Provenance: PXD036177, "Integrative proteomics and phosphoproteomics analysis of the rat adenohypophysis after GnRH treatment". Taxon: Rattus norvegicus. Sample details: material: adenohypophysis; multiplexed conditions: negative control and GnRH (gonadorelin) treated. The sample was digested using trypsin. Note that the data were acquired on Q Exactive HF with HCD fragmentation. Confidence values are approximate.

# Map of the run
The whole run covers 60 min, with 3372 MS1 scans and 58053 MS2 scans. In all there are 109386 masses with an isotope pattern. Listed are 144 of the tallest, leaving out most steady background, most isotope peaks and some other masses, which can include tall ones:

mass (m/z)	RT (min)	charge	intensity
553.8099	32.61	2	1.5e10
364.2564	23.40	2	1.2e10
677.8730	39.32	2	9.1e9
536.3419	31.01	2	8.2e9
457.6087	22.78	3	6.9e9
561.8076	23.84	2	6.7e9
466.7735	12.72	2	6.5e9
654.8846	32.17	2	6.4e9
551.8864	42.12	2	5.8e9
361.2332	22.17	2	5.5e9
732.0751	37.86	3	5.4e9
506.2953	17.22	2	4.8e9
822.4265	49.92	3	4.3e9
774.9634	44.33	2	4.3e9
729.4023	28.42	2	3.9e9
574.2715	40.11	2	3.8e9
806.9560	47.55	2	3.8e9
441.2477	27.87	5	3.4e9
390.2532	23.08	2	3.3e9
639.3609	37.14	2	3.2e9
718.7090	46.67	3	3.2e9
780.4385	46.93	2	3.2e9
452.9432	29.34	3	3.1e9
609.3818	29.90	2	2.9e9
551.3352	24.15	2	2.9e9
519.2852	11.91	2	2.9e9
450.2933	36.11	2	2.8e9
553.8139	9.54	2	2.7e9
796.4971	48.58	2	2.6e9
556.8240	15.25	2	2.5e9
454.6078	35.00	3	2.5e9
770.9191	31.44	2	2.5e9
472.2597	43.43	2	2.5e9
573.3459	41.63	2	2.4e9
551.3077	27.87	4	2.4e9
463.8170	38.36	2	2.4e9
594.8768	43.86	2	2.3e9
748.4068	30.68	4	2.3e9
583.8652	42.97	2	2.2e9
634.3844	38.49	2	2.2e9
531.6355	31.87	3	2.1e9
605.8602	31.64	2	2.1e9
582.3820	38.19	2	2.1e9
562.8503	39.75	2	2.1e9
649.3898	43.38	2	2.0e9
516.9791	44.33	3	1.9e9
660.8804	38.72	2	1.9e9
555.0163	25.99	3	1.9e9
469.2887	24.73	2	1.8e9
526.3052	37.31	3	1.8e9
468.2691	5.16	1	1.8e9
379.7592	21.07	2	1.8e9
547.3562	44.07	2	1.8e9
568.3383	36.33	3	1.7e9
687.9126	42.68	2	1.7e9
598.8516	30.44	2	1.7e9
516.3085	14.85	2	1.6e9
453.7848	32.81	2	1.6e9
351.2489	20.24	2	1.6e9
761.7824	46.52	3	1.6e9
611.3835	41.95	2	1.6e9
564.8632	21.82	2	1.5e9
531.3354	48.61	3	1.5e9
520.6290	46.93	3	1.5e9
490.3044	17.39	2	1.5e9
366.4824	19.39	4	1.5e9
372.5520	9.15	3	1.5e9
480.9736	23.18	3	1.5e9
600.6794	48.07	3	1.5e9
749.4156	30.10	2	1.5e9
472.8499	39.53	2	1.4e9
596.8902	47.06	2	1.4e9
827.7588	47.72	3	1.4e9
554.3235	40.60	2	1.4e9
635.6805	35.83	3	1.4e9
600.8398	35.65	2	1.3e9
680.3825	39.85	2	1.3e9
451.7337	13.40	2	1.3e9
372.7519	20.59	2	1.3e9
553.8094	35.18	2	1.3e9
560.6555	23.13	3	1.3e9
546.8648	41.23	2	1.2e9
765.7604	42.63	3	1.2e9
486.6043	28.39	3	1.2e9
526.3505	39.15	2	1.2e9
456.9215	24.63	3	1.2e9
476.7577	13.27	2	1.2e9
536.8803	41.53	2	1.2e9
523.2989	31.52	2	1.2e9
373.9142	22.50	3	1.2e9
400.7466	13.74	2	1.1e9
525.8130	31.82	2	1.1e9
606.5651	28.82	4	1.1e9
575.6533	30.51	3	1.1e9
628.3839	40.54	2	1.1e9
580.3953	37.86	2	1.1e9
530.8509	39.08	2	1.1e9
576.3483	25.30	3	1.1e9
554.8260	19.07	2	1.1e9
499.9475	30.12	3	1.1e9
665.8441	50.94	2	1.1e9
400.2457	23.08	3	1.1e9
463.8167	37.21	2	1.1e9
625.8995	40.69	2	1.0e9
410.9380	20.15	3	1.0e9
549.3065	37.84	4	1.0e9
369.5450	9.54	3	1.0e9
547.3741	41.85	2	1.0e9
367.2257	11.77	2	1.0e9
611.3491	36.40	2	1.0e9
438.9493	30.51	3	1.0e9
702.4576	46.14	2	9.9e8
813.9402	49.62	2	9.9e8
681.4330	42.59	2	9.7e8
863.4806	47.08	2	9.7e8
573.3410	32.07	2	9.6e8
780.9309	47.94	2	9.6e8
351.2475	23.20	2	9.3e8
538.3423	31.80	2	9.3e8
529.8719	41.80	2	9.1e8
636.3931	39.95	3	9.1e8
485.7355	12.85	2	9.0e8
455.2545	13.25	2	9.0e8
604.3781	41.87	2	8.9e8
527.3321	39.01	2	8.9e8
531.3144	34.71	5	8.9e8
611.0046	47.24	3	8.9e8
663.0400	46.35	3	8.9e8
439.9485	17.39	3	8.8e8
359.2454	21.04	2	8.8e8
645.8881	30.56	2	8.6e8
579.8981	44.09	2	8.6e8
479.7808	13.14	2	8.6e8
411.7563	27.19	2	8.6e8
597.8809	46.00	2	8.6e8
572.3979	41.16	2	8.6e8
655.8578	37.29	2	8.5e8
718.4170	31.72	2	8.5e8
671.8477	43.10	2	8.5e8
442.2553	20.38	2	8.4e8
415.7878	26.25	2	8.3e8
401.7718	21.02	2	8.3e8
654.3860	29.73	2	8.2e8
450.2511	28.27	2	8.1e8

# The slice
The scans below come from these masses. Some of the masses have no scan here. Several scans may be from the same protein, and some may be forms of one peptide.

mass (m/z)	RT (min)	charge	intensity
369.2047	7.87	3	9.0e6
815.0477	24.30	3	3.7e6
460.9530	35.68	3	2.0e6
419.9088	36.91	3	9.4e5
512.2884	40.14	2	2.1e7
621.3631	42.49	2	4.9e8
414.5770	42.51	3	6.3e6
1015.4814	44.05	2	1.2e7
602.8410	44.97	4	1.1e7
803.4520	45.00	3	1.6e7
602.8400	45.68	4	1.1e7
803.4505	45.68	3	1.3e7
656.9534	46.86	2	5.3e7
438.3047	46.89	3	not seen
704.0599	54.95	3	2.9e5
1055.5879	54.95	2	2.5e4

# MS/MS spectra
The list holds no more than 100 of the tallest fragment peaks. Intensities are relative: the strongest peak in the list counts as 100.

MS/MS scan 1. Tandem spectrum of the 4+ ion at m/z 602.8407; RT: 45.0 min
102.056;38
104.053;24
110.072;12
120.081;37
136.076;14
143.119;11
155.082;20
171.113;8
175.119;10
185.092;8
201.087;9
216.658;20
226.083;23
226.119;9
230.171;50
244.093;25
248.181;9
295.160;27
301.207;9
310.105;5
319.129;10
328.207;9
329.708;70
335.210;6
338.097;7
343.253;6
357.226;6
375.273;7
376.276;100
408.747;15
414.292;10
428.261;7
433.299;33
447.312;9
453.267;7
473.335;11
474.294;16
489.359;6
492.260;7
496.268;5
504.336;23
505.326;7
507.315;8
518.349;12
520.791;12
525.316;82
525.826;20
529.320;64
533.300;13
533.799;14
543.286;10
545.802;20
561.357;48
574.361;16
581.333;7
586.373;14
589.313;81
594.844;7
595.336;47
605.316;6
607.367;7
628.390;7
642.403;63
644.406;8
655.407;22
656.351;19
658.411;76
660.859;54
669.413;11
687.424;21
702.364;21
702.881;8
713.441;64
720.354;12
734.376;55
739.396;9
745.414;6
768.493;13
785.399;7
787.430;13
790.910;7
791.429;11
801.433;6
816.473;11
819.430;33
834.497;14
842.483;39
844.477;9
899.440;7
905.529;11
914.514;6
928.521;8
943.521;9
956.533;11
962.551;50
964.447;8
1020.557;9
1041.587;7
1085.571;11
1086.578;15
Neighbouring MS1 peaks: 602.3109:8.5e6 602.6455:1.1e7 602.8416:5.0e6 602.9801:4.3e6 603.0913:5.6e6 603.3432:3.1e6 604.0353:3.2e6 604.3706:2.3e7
Best match: [+229.1629]-K[+229.1629]DC[+57.0215]EVVMM[+15.9949]IGLPGAGK[+229.1629]
Assignment confidence: 0.95
Protein: Heterogeneous nuclear ribonucleoprotein U (Hnrnpu, Q6IMY8)
Interpreted peaks: y1+ 376.276, y2+ 433.299, y3+ 504.336, y4+ 561.357, y5+ 658.411, y5++ 329.708, b4++ 496.268, b5++ 545.802, b6++ 595.336, b7++ 660.859, b8++ 734.376, b9++ 790.910, b10++ 819.430, b3-H2O+ 844.477, a3+ 834.497, internal-PGA 226.119, imm E 102.056, imm M 104.053, whole tag 230.171

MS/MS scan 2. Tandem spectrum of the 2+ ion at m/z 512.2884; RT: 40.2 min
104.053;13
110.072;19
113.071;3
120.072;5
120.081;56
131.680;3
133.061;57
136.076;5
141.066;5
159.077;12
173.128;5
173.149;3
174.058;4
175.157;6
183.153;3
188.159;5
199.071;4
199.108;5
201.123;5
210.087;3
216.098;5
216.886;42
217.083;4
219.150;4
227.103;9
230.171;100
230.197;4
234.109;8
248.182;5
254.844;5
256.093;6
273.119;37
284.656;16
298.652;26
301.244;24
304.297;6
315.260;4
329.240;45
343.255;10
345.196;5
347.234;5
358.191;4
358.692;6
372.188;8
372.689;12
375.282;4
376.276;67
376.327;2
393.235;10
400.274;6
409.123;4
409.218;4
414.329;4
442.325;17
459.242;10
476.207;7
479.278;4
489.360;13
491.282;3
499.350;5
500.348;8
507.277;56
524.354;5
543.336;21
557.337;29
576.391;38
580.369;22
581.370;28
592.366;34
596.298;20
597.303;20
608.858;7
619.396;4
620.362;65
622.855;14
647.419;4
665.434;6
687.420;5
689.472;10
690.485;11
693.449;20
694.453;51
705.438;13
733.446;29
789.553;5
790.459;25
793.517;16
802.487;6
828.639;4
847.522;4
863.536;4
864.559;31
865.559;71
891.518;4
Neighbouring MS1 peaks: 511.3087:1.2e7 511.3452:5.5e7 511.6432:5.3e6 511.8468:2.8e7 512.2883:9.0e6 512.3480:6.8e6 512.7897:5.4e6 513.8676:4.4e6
Best match: [+229.1629]-YNILGTN
Assignment confidence: 0.95
Protein: Heterogeneous nuclear ribonucleoprotein U (Hnrnpu, Q6IMY8)
Interpreted peaks: y1+ 133.061, y2+ 234.109, b1+ 393.235, b2+ 507.277, b3+ 620.362, b4+ 733.446, b6+ 891.518, y2-H2O+ 216.098, y2-NH3+ 217.083, y3-H2O+ 273.119, a2+ 479.278, a3+ 592.366, imm Y 136.076, whole tag 230.171

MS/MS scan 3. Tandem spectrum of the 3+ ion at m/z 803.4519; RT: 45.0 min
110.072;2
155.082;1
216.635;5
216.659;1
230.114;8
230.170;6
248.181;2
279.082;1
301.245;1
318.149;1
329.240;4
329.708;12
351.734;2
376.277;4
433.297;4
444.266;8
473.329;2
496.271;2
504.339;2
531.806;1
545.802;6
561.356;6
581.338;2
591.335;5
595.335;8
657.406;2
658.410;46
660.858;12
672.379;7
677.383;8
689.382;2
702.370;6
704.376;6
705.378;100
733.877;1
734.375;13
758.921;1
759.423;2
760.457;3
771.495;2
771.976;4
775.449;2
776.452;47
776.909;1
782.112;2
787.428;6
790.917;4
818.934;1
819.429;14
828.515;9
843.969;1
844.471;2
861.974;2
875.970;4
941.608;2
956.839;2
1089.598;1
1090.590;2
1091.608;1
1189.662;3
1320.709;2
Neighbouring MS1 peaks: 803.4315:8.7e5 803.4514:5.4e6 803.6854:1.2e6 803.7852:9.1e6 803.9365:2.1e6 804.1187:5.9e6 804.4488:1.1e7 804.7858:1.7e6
Same neutral mass as scan 1, in a different charge state and at about the same time. The peaks in common include that scan's b9++, b10++, y1+, y2+, y3+, y4+, y5+ and y5++.
Best match: [+229.1629]-K[+229.1629]DC[+57.0215]EVVMM[+15.9949]IGLPGAGK[+229.1629]
Assignment confidence: 0.99
Protein: Heterogeneous nuclear ribonucleoprotein U (Hnrnpu, Q6IMY8)
Interpreted peaks: y1+ 376.277, y2+ 433.297, y3+ 504.339, y4+ 561.356, y5+ 658.410, y5++ 329.708, y6+ 771.495, y7+ 828.515, y8+ 941.608, b2++ 351.734, b4++ 496.271, b5+ 1090.590, b5++ 545.802, b6+ 1189.662, b6++ 595.335, b7+ 1320.709, b7++ 660.858, b8++ 734.375, b9++ 790.917, b10++ 819.429, b11++ 875.970, b3-H2O+ 844.471, precursor-CH4SO+++ 782.112, internal-M[+15.9949]IG 318.149, whole tag 230.170

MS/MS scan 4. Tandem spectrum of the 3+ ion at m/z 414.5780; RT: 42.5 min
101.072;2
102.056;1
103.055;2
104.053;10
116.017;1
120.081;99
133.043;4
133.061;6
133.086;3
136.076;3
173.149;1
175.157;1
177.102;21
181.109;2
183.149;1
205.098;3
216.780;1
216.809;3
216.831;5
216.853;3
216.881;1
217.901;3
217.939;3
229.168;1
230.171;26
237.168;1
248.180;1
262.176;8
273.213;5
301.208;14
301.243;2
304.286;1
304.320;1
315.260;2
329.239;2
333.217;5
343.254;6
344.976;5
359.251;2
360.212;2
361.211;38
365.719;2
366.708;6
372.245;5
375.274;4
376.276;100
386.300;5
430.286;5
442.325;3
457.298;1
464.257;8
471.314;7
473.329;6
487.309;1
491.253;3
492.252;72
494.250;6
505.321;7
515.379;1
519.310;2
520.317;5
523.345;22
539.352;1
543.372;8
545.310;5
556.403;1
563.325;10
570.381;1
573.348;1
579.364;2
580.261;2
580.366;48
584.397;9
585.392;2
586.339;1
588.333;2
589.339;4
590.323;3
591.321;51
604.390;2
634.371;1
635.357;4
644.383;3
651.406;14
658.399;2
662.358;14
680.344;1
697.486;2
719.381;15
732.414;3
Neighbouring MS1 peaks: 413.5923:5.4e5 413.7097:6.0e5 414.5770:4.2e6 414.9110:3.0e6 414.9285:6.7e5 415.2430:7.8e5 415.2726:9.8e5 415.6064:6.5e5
Best match: [+229.1629]-MMVAGFK[+229.1629]
Assignment confidence: 0.99
Protein: Heterogeneous nuclear ribonucleoprotein U (Hnrnpu, Q6IMY8)
Interpreted peaks: y1+ 376.276, y2+ 523.345, y2++ 262.176, y3+ 580.366, y4+ 651.406, b1+ 361.211, b2+ 492.252, b3+ 591.321, b4+ 662.358, b5+ 719.381, y1-NH3+ 359.251, a1+ 333.217, a2+ 464.257, a3+ 563.325, internal-GF-CO 177.102, internal-GF 205.098, imm M 104.053, imm F 120.081, whole tag 230.171

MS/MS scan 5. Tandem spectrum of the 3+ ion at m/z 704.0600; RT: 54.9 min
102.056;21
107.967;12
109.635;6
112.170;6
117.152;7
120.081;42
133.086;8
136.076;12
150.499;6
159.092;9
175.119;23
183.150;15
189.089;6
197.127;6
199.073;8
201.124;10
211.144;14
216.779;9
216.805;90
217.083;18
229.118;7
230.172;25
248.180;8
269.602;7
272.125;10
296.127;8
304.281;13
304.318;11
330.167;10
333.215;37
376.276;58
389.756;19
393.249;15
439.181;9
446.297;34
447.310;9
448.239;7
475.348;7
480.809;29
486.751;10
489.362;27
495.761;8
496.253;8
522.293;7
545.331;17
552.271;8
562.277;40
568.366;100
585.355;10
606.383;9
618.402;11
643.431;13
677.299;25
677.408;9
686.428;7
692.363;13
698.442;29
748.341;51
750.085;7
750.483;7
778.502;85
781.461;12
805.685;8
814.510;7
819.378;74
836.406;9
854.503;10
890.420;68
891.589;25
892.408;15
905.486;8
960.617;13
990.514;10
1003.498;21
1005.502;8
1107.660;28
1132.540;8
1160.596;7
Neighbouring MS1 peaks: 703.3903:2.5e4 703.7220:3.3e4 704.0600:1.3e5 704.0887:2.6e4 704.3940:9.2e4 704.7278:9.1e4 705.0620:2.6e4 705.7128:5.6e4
Best match: [+229.1629]-PGALPLLSELAAADNC[+57.0215]LR
Assignment confidence: 0.99
Protein: Leucine rich repeat containing 47 (Lrrc47, F1LT49)
Interpreted peaks: y1+ 175.119, y4+ 562.277, y5+ 677.299, y6+ 748.341, y7+ 819.378, y8+ 890.420, y9+ 1003.498, y10+ 1132.540, b4+ 568.366, b6+ 778.502, b7+ 891.589, b9+ 1107.660, b8-H2O+ 960.617, internal-LSE 330.167, imm E 102.056, whole tag 230.172

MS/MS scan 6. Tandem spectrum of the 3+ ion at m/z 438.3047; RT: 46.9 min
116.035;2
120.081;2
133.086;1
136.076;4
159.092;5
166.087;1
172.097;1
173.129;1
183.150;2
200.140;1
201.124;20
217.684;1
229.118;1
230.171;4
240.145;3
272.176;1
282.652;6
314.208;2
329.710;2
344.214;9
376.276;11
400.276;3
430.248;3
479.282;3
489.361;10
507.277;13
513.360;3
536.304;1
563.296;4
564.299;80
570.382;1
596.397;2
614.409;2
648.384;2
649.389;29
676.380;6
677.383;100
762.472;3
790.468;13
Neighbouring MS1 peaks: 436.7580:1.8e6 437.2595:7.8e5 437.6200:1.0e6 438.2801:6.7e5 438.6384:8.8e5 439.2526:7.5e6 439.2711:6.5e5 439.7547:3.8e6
Best match: [+229.1629]-GLITPIIK[+229.1629]
Assignment confidence: 0.90
Protein: Dihydrolipoamide acetyltransferase component of pyruvate dehydrogenase complex (LOC311254, A6HNQ4)
Interpreted peaks: y1+ 376.276, y2+ 489.361, b2+ 400.276, b3+ 513.360, b4+ 614.409, b4-H2O+ 596.397, whole tag 230.171

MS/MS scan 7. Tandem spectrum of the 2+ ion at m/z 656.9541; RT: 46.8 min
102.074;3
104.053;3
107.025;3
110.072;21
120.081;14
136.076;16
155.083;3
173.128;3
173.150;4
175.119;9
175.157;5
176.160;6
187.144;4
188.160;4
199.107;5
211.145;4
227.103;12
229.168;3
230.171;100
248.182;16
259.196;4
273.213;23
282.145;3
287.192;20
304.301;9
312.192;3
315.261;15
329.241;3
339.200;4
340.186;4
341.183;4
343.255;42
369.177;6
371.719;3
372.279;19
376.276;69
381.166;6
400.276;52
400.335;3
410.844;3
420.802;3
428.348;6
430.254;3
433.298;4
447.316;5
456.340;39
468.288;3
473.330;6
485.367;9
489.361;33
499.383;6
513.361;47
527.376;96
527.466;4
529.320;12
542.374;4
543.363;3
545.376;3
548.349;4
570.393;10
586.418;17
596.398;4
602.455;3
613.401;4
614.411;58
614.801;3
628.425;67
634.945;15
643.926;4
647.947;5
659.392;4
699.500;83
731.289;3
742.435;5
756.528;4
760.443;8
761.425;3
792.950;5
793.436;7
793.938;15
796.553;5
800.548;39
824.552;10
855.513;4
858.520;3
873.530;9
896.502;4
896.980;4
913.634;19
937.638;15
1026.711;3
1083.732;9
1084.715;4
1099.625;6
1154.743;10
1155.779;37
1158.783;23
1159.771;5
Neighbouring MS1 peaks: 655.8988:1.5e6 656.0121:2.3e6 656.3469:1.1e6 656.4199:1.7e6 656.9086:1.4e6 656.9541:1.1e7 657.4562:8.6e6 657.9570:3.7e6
Same neutral mass as scan 6, at another charge and at about the same time. The peaks in common include scan 6's b2+, b3+, b4+, y1+ and y2+.
Best match: [+229.1629]-GLITPIIK[+229.1629]
Assignment confidence: 0.99
Protein: Dihydrolipoamide acetyltransferase component of pyruvate dehydrogenase complex (LOC311254, A6HNQ4)
Interpreted peaks: y1+ 376.276, y2+ 489.361, y3+ 602.455, y4+ 699.500, y5+ 800.548, y6+ 913.634, y7+ 1026.711, b1+ 287.192, b2+ 400.276, b3+ 513.361, b4+ 614.411, b6+ 824.552, b7+ 937.638, b4-H2O+ 596.398, a1+ 259.196, a2+ 372.279, a3+ 485.367, a4+ 586.418, a6+ 796.553, precursor-H2O++ 647.947, internal-ITP 312.192, whole tag 230.171

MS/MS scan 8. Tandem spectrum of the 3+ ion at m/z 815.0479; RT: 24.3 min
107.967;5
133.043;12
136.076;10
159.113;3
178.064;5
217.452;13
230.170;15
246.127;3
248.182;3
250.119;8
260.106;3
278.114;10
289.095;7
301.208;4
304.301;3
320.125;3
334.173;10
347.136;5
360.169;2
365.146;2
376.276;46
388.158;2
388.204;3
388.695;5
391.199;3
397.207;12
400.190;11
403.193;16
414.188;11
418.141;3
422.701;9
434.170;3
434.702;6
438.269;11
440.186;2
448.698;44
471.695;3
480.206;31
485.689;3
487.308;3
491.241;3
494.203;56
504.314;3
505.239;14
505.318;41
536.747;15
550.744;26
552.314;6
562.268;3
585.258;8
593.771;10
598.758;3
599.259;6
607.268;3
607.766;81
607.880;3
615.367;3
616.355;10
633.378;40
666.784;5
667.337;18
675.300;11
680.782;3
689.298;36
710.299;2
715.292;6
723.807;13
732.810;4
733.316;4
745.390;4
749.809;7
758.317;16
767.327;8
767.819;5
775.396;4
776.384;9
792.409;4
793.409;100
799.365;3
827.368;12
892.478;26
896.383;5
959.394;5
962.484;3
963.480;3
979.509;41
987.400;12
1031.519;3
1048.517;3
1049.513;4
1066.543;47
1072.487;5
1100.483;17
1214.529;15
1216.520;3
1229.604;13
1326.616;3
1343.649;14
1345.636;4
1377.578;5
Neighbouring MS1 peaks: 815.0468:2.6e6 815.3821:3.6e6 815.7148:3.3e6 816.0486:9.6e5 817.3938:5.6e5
Best match: [+229.1629]-AHNDC[+57.0215]C[+57.0215]INYSSVC[+57.0215]QEK[+229.1629]
Assignment confidence: 0.99
Protein: Ectonucleotide pyrophosphatase/phosphodiesterase family member 1 (Enpp1, Q924C3)
Interpreted peaks: y1+ 376.276, y2+ 505.318, y3+ 633.378, y4+ 793.409, y4++ 397.207, y5+ 892.478, y6+ 979.509, y7+ 1066.543, y8+ 1229.604, y9+ 1343.649, b1+ 301.208, b2+ 438.269, b3+ 552.314, b4+ 667.337, b4++ 334.173, b5+ 827.368, b5++ 414.188, b6+ 987.400, b6++ 494.203, b7+ 1100.483, b7++ 550.744, b8+ 1214.529, b8++ 607.766, b9+ 1377.578, b9++ 689.298, b10++ 732.810, y2-H2O+ 487.308, y3-H2O+ 615.367, y3-NH3+ 616.355, y4-H2O+ 775.396, y4-NH3+ 776.384, y4-H2O++ 388.204, y4-NH3++ 388.695, y6-NH3+ 962.484, y7-NH3+ 1049.513, y9-NH3+ 1326.616, b6-NH3++ 485.689, b8-H2O++ 598.758, b8-NH3++ 599.259, b9-NH3++ 680.782, b10-H2O++ 723.807, b11-H2O++ 767.327, b11-NH3++ 767.819, a7+ 1072.487, internal-NY-CO 250.119, internal-VC[+57.0215] 260.106, internal-NY 278.114, internal-C[+57.0215]Q 289.095, internal-NYS-H2O 347.136, internal-NYS 365.146, internal-INY 391.199, internal-C[+57.0215]QE 418.141, internal-SSVC[+57.0215] 434.170, imm C(cam) 133.043, imm Y 136.076, whole tag 230.170, b10++ M+1 733.316, y6-NH3+ M+1 963.480

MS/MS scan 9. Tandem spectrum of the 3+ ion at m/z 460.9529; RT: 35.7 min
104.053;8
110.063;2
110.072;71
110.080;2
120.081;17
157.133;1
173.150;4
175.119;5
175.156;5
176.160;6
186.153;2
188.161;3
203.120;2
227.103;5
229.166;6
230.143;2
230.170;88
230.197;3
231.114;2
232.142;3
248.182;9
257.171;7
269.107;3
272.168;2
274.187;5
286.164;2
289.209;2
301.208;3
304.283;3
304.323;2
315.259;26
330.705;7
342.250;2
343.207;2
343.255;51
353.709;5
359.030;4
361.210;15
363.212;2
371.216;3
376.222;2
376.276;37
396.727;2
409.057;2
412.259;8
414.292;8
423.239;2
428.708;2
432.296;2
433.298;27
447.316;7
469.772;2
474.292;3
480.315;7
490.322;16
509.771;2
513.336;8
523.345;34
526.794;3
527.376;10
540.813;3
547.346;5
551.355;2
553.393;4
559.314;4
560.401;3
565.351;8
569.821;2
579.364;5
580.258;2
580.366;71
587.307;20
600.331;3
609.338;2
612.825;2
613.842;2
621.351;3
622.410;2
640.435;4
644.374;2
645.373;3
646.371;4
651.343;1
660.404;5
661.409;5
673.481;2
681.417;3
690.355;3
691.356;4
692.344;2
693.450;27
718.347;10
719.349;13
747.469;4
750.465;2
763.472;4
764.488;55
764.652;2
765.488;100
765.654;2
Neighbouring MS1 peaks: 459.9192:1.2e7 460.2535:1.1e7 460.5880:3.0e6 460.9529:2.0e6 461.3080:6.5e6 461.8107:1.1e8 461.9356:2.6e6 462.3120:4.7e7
Best match: [+229.1629]-IPLSPMHK[+229.1629]
Assignment confidence: 0.98
Protein: Ectonucleotide pyrophosphatase/phosphodiesterase family member 1 (Enpp1, Q924C3)
Interpreted peaks: y1+ 376.276, y2+ 513.336, y2++ 257.171, y3+ 644.374, y4++ 371.216, b1+ 343.255, b3+ 553.393, b4-H2O+ 622.410, a1+ 315.259, imm M 104.053, imm H 110.072, whole tag 230.170

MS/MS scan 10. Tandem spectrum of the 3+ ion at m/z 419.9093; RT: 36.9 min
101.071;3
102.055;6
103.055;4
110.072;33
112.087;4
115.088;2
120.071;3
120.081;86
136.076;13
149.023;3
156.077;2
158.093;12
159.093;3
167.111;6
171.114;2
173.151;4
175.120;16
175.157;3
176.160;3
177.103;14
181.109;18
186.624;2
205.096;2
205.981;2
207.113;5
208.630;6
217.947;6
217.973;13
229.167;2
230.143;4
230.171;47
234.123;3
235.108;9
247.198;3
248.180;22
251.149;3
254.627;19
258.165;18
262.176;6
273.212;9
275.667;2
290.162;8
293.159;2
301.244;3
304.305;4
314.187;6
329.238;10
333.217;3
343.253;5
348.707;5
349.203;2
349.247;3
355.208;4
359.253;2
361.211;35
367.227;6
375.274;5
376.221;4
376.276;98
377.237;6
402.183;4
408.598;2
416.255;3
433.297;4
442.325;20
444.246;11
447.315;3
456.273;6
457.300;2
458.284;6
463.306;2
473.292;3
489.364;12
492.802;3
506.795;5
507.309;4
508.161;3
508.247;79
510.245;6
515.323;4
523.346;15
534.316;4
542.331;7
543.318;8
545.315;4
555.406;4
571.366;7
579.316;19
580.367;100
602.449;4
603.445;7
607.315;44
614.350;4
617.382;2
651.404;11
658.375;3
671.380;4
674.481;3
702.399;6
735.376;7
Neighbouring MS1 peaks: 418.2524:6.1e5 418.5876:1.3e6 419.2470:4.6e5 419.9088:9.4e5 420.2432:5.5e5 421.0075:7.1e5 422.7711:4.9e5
Against scan 4, the neutral mass is about 15.99 Da heavier. Recurring here: that scan's b1+, y1+, y2+, y2++, y3+ and y4+. Shifted by that mass: scan 4's b2+ to 508.247, b3+ to 607.315, b5+ to 735.376.
Best match: [+229.1629]-MM[+15.9949]VAGFK[+229.1629]
Assignment confidence: 0.99
Protein: Heterogeneous nuclear ribonucleoprotein U (Hnrnpu, Q6IMY8)
Interpreted peaks: y1+ 376.276, y2+ 523.346, y2++ 262.176, y3+ 580.367, y4+ 651.404, b1+ 361.211, b2+ 508.247, b3+ 607.315, b5+ 735.376, y1-NH3+ 359.253, y5-NH3++ 367.227, b2-CH4SO+ 444.246, b3-CH4SO+ 543.318, b4-CH4SO+ 614.350, b5-CH4SO+ 671.380, a1+ 333.217, a3+ 579.316, internal-VA 171.114, internal-GF-CO 177.103, internal-GF 205.096, imm F 120.081, whole tag 230.171

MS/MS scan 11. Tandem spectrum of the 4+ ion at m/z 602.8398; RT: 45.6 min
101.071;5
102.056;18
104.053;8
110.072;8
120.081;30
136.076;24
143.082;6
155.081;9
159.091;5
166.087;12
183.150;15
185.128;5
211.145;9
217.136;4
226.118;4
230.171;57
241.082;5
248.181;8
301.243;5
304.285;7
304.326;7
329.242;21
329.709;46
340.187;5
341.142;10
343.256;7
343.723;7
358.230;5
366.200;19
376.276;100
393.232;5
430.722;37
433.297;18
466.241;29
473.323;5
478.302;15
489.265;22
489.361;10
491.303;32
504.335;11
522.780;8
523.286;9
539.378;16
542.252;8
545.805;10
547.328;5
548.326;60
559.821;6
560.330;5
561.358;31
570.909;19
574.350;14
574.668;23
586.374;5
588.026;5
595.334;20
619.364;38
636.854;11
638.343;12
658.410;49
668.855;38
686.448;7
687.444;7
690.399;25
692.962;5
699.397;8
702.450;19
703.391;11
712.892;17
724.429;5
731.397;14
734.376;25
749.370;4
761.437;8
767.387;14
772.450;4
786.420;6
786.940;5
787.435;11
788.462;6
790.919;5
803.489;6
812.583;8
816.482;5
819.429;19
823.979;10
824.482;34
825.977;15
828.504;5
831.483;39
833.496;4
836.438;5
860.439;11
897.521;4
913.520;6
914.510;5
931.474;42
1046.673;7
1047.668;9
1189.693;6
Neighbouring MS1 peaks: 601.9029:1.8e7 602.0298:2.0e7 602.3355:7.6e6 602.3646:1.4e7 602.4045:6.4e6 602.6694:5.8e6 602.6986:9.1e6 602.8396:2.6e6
The same precursor as scan 1. A modification may sit on another residue here, which would move the fragments between the two sites. Recurring here: that scan's b9++, b10++, y1+, y2+, y3+, y4+, y5+ and y5++.
Best match: [+229.1629]-K[+229.1629]DC[+57.0215]EVVM[+15.9949]MIGLPGAGK[+229.1629]
Assignment confidence: 0.95
Protein: Heterogeneous nuclear ribonucleoprotein U (Hnrnpu, Q6IMY8)
Interpreted peaks: y1+ 376.276, y2+ 433.297, y3+ 504.335, y4+ 561.358, y5+ 658.410, y5++ 329.709, b2+ 702.450, b5++ 545.805, b6++ 595.334, b7++ 668.855, b8++ 734.376, b9++ 790.919, b10++ 819.429, internal-PGA 226.118, imm E 102.056, imm M 104.053, whole tag 230.171

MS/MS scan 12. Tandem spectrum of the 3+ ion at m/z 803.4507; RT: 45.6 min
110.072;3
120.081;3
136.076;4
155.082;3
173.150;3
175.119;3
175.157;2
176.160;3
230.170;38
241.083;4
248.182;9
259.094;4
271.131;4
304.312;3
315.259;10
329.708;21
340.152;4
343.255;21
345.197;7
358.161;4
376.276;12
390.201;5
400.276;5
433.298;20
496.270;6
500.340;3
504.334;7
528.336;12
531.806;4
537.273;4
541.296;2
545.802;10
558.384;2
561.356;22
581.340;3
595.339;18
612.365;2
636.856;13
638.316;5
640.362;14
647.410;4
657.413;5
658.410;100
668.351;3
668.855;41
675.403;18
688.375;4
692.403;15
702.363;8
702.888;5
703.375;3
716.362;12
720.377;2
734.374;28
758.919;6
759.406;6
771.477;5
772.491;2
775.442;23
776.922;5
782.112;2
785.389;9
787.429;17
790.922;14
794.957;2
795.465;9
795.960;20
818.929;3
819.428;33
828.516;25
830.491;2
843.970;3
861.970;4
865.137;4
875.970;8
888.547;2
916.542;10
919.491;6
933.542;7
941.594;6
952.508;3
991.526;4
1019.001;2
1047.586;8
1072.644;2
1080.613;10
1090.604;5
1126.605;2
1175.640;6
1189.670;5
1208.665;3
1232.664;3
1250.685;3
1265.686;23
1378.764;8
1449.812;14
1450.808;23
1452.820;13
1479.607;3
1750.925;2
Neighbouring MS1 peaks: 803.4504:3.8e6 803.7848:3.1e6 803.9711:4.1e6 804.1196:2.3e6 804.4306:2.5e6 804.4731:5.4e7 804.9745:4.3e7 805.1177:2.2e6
The same neutral mass as scan 11, in a different charge state and at about the same time. The peaks in common include that scan's b9++, b10++, y1+, y2+, y3+, y4+, y5+ and y5++.
Best match: [+229.1629]-K[+229.1629]DC[+57.0215]EVVM[+15.9949]MIGLPGAGK[+229.1629]
Assignment confidence: 0.98
Protein: Heterogeneous nuclear ribonucleoprotein U (Hnrnpu, Q6IMY8)
Interpreted peaks: y1+ 376.276, y2+ 433.298, y3+ 504.334, y4+ 561.356, y5+ 658.410, y5++ 329.708, y7+ 828.516, y8+ 941.594, y9+ 1072.644, b4+ 991.526, b4++ 496.270, b5+ 1090.604, b5++ 545.802, b6+ 1189.670, b6++ 595.339, b7++ 668.855, b8++ 734.374, b9++ 790.922, b10++ 819.428, b11+ 1750.925, b11++ 875.970, precursor-CH4SO+++ 782.112, internal-PG 155.082, whole tag 230.170

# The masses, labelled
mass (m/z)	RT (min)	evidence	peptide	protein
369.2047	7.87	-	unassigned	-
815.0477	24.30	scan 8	[+229.1629]-AHNDC[+57.0215]C[+57.0215]INYSSVC[+57.0215]QEK[+229.1629]	Enpp1
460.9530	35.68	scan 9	[+229.1629]-IPLSPMHK[+229.1629]	Enpp1
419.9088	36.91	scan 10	[+229.1629]-MM[+15.9949]VAGFK[+229.1629]	Hnrnpu
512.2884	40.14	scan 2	[+229.1629]-YNILGTN	Hnrnpu
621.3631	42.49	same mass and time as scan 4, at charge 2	[+229.1629]-MMVAGFK[+229.1629]	Hnrnpu
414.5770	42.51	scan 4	[+229.1629]-MMVAGFK[+229.1629]	Hnrnpu
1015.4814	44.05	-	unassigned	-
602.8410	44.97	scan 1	[+229.1629]-K[+229.1629]DC[+57.0215]EVVMM[+15.9949]IGLPGAGK[+229.1629]	Hnrnpu
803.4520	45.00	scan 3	[+229.1629]-K[+229.1629]DC[+57.0215]EVVMM[+15.9949]IGLPGAGK[+229.1629]	Hnrnpu
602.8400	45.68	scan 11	[+229.1629]-K[+229.1629]DC[+57.0215]EVVM[+15.9949]MIGLPGAGK[+229.1629]	Hnrnpu
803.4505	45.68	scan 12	[+229.1629]-K[+229.1629]DC[+57.0215]EVVM[+15.9949]MIGLPGAGK[+229.1629]	Hnrnpu
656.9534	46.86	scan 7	[+229.1629]-GLITPIIK[+229.1629]	Dihydrolipoamide acetyltransferase component of pyruvate dehydrogenase complex (A6HNQ4)
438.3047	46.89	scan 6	[+229.1629]-GLITPIIK[+229.1629]	Dihydrolipoamide acetyltransferase component of pyruvate dehydrogenase complex (A6HNQ4)
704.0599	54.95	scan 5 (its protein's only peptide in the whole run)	[+229.1629]-PGALPLLSELAAADNC[+57.0215]LR	Lrrc47 (rests on one peptide)
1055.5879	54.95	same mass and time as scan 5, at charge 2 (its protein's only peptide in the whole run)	[+229.1629]-PGALPLLSELAAADNC[+57.0215]LR	Lrrc47 (rests on one peptide)

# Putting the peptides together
- Scans 1, 2, 3, 4, 10, 11 and 12: 3 peptides of Heterogeneous nuclear ribonucleoprotein U (Hnrnpu, Q6IMY8). These scans cover residues 469-484, 499-505 and 511-517 of its 798 residues.
- Scans 8 and 9: 2 peptides of Ectonucleotide pyrophosphatase/phosphodiesterase family member 1 (Enpp1, Q924C3). These scans cover residues 154-169 and 699-706 of its 906 residues.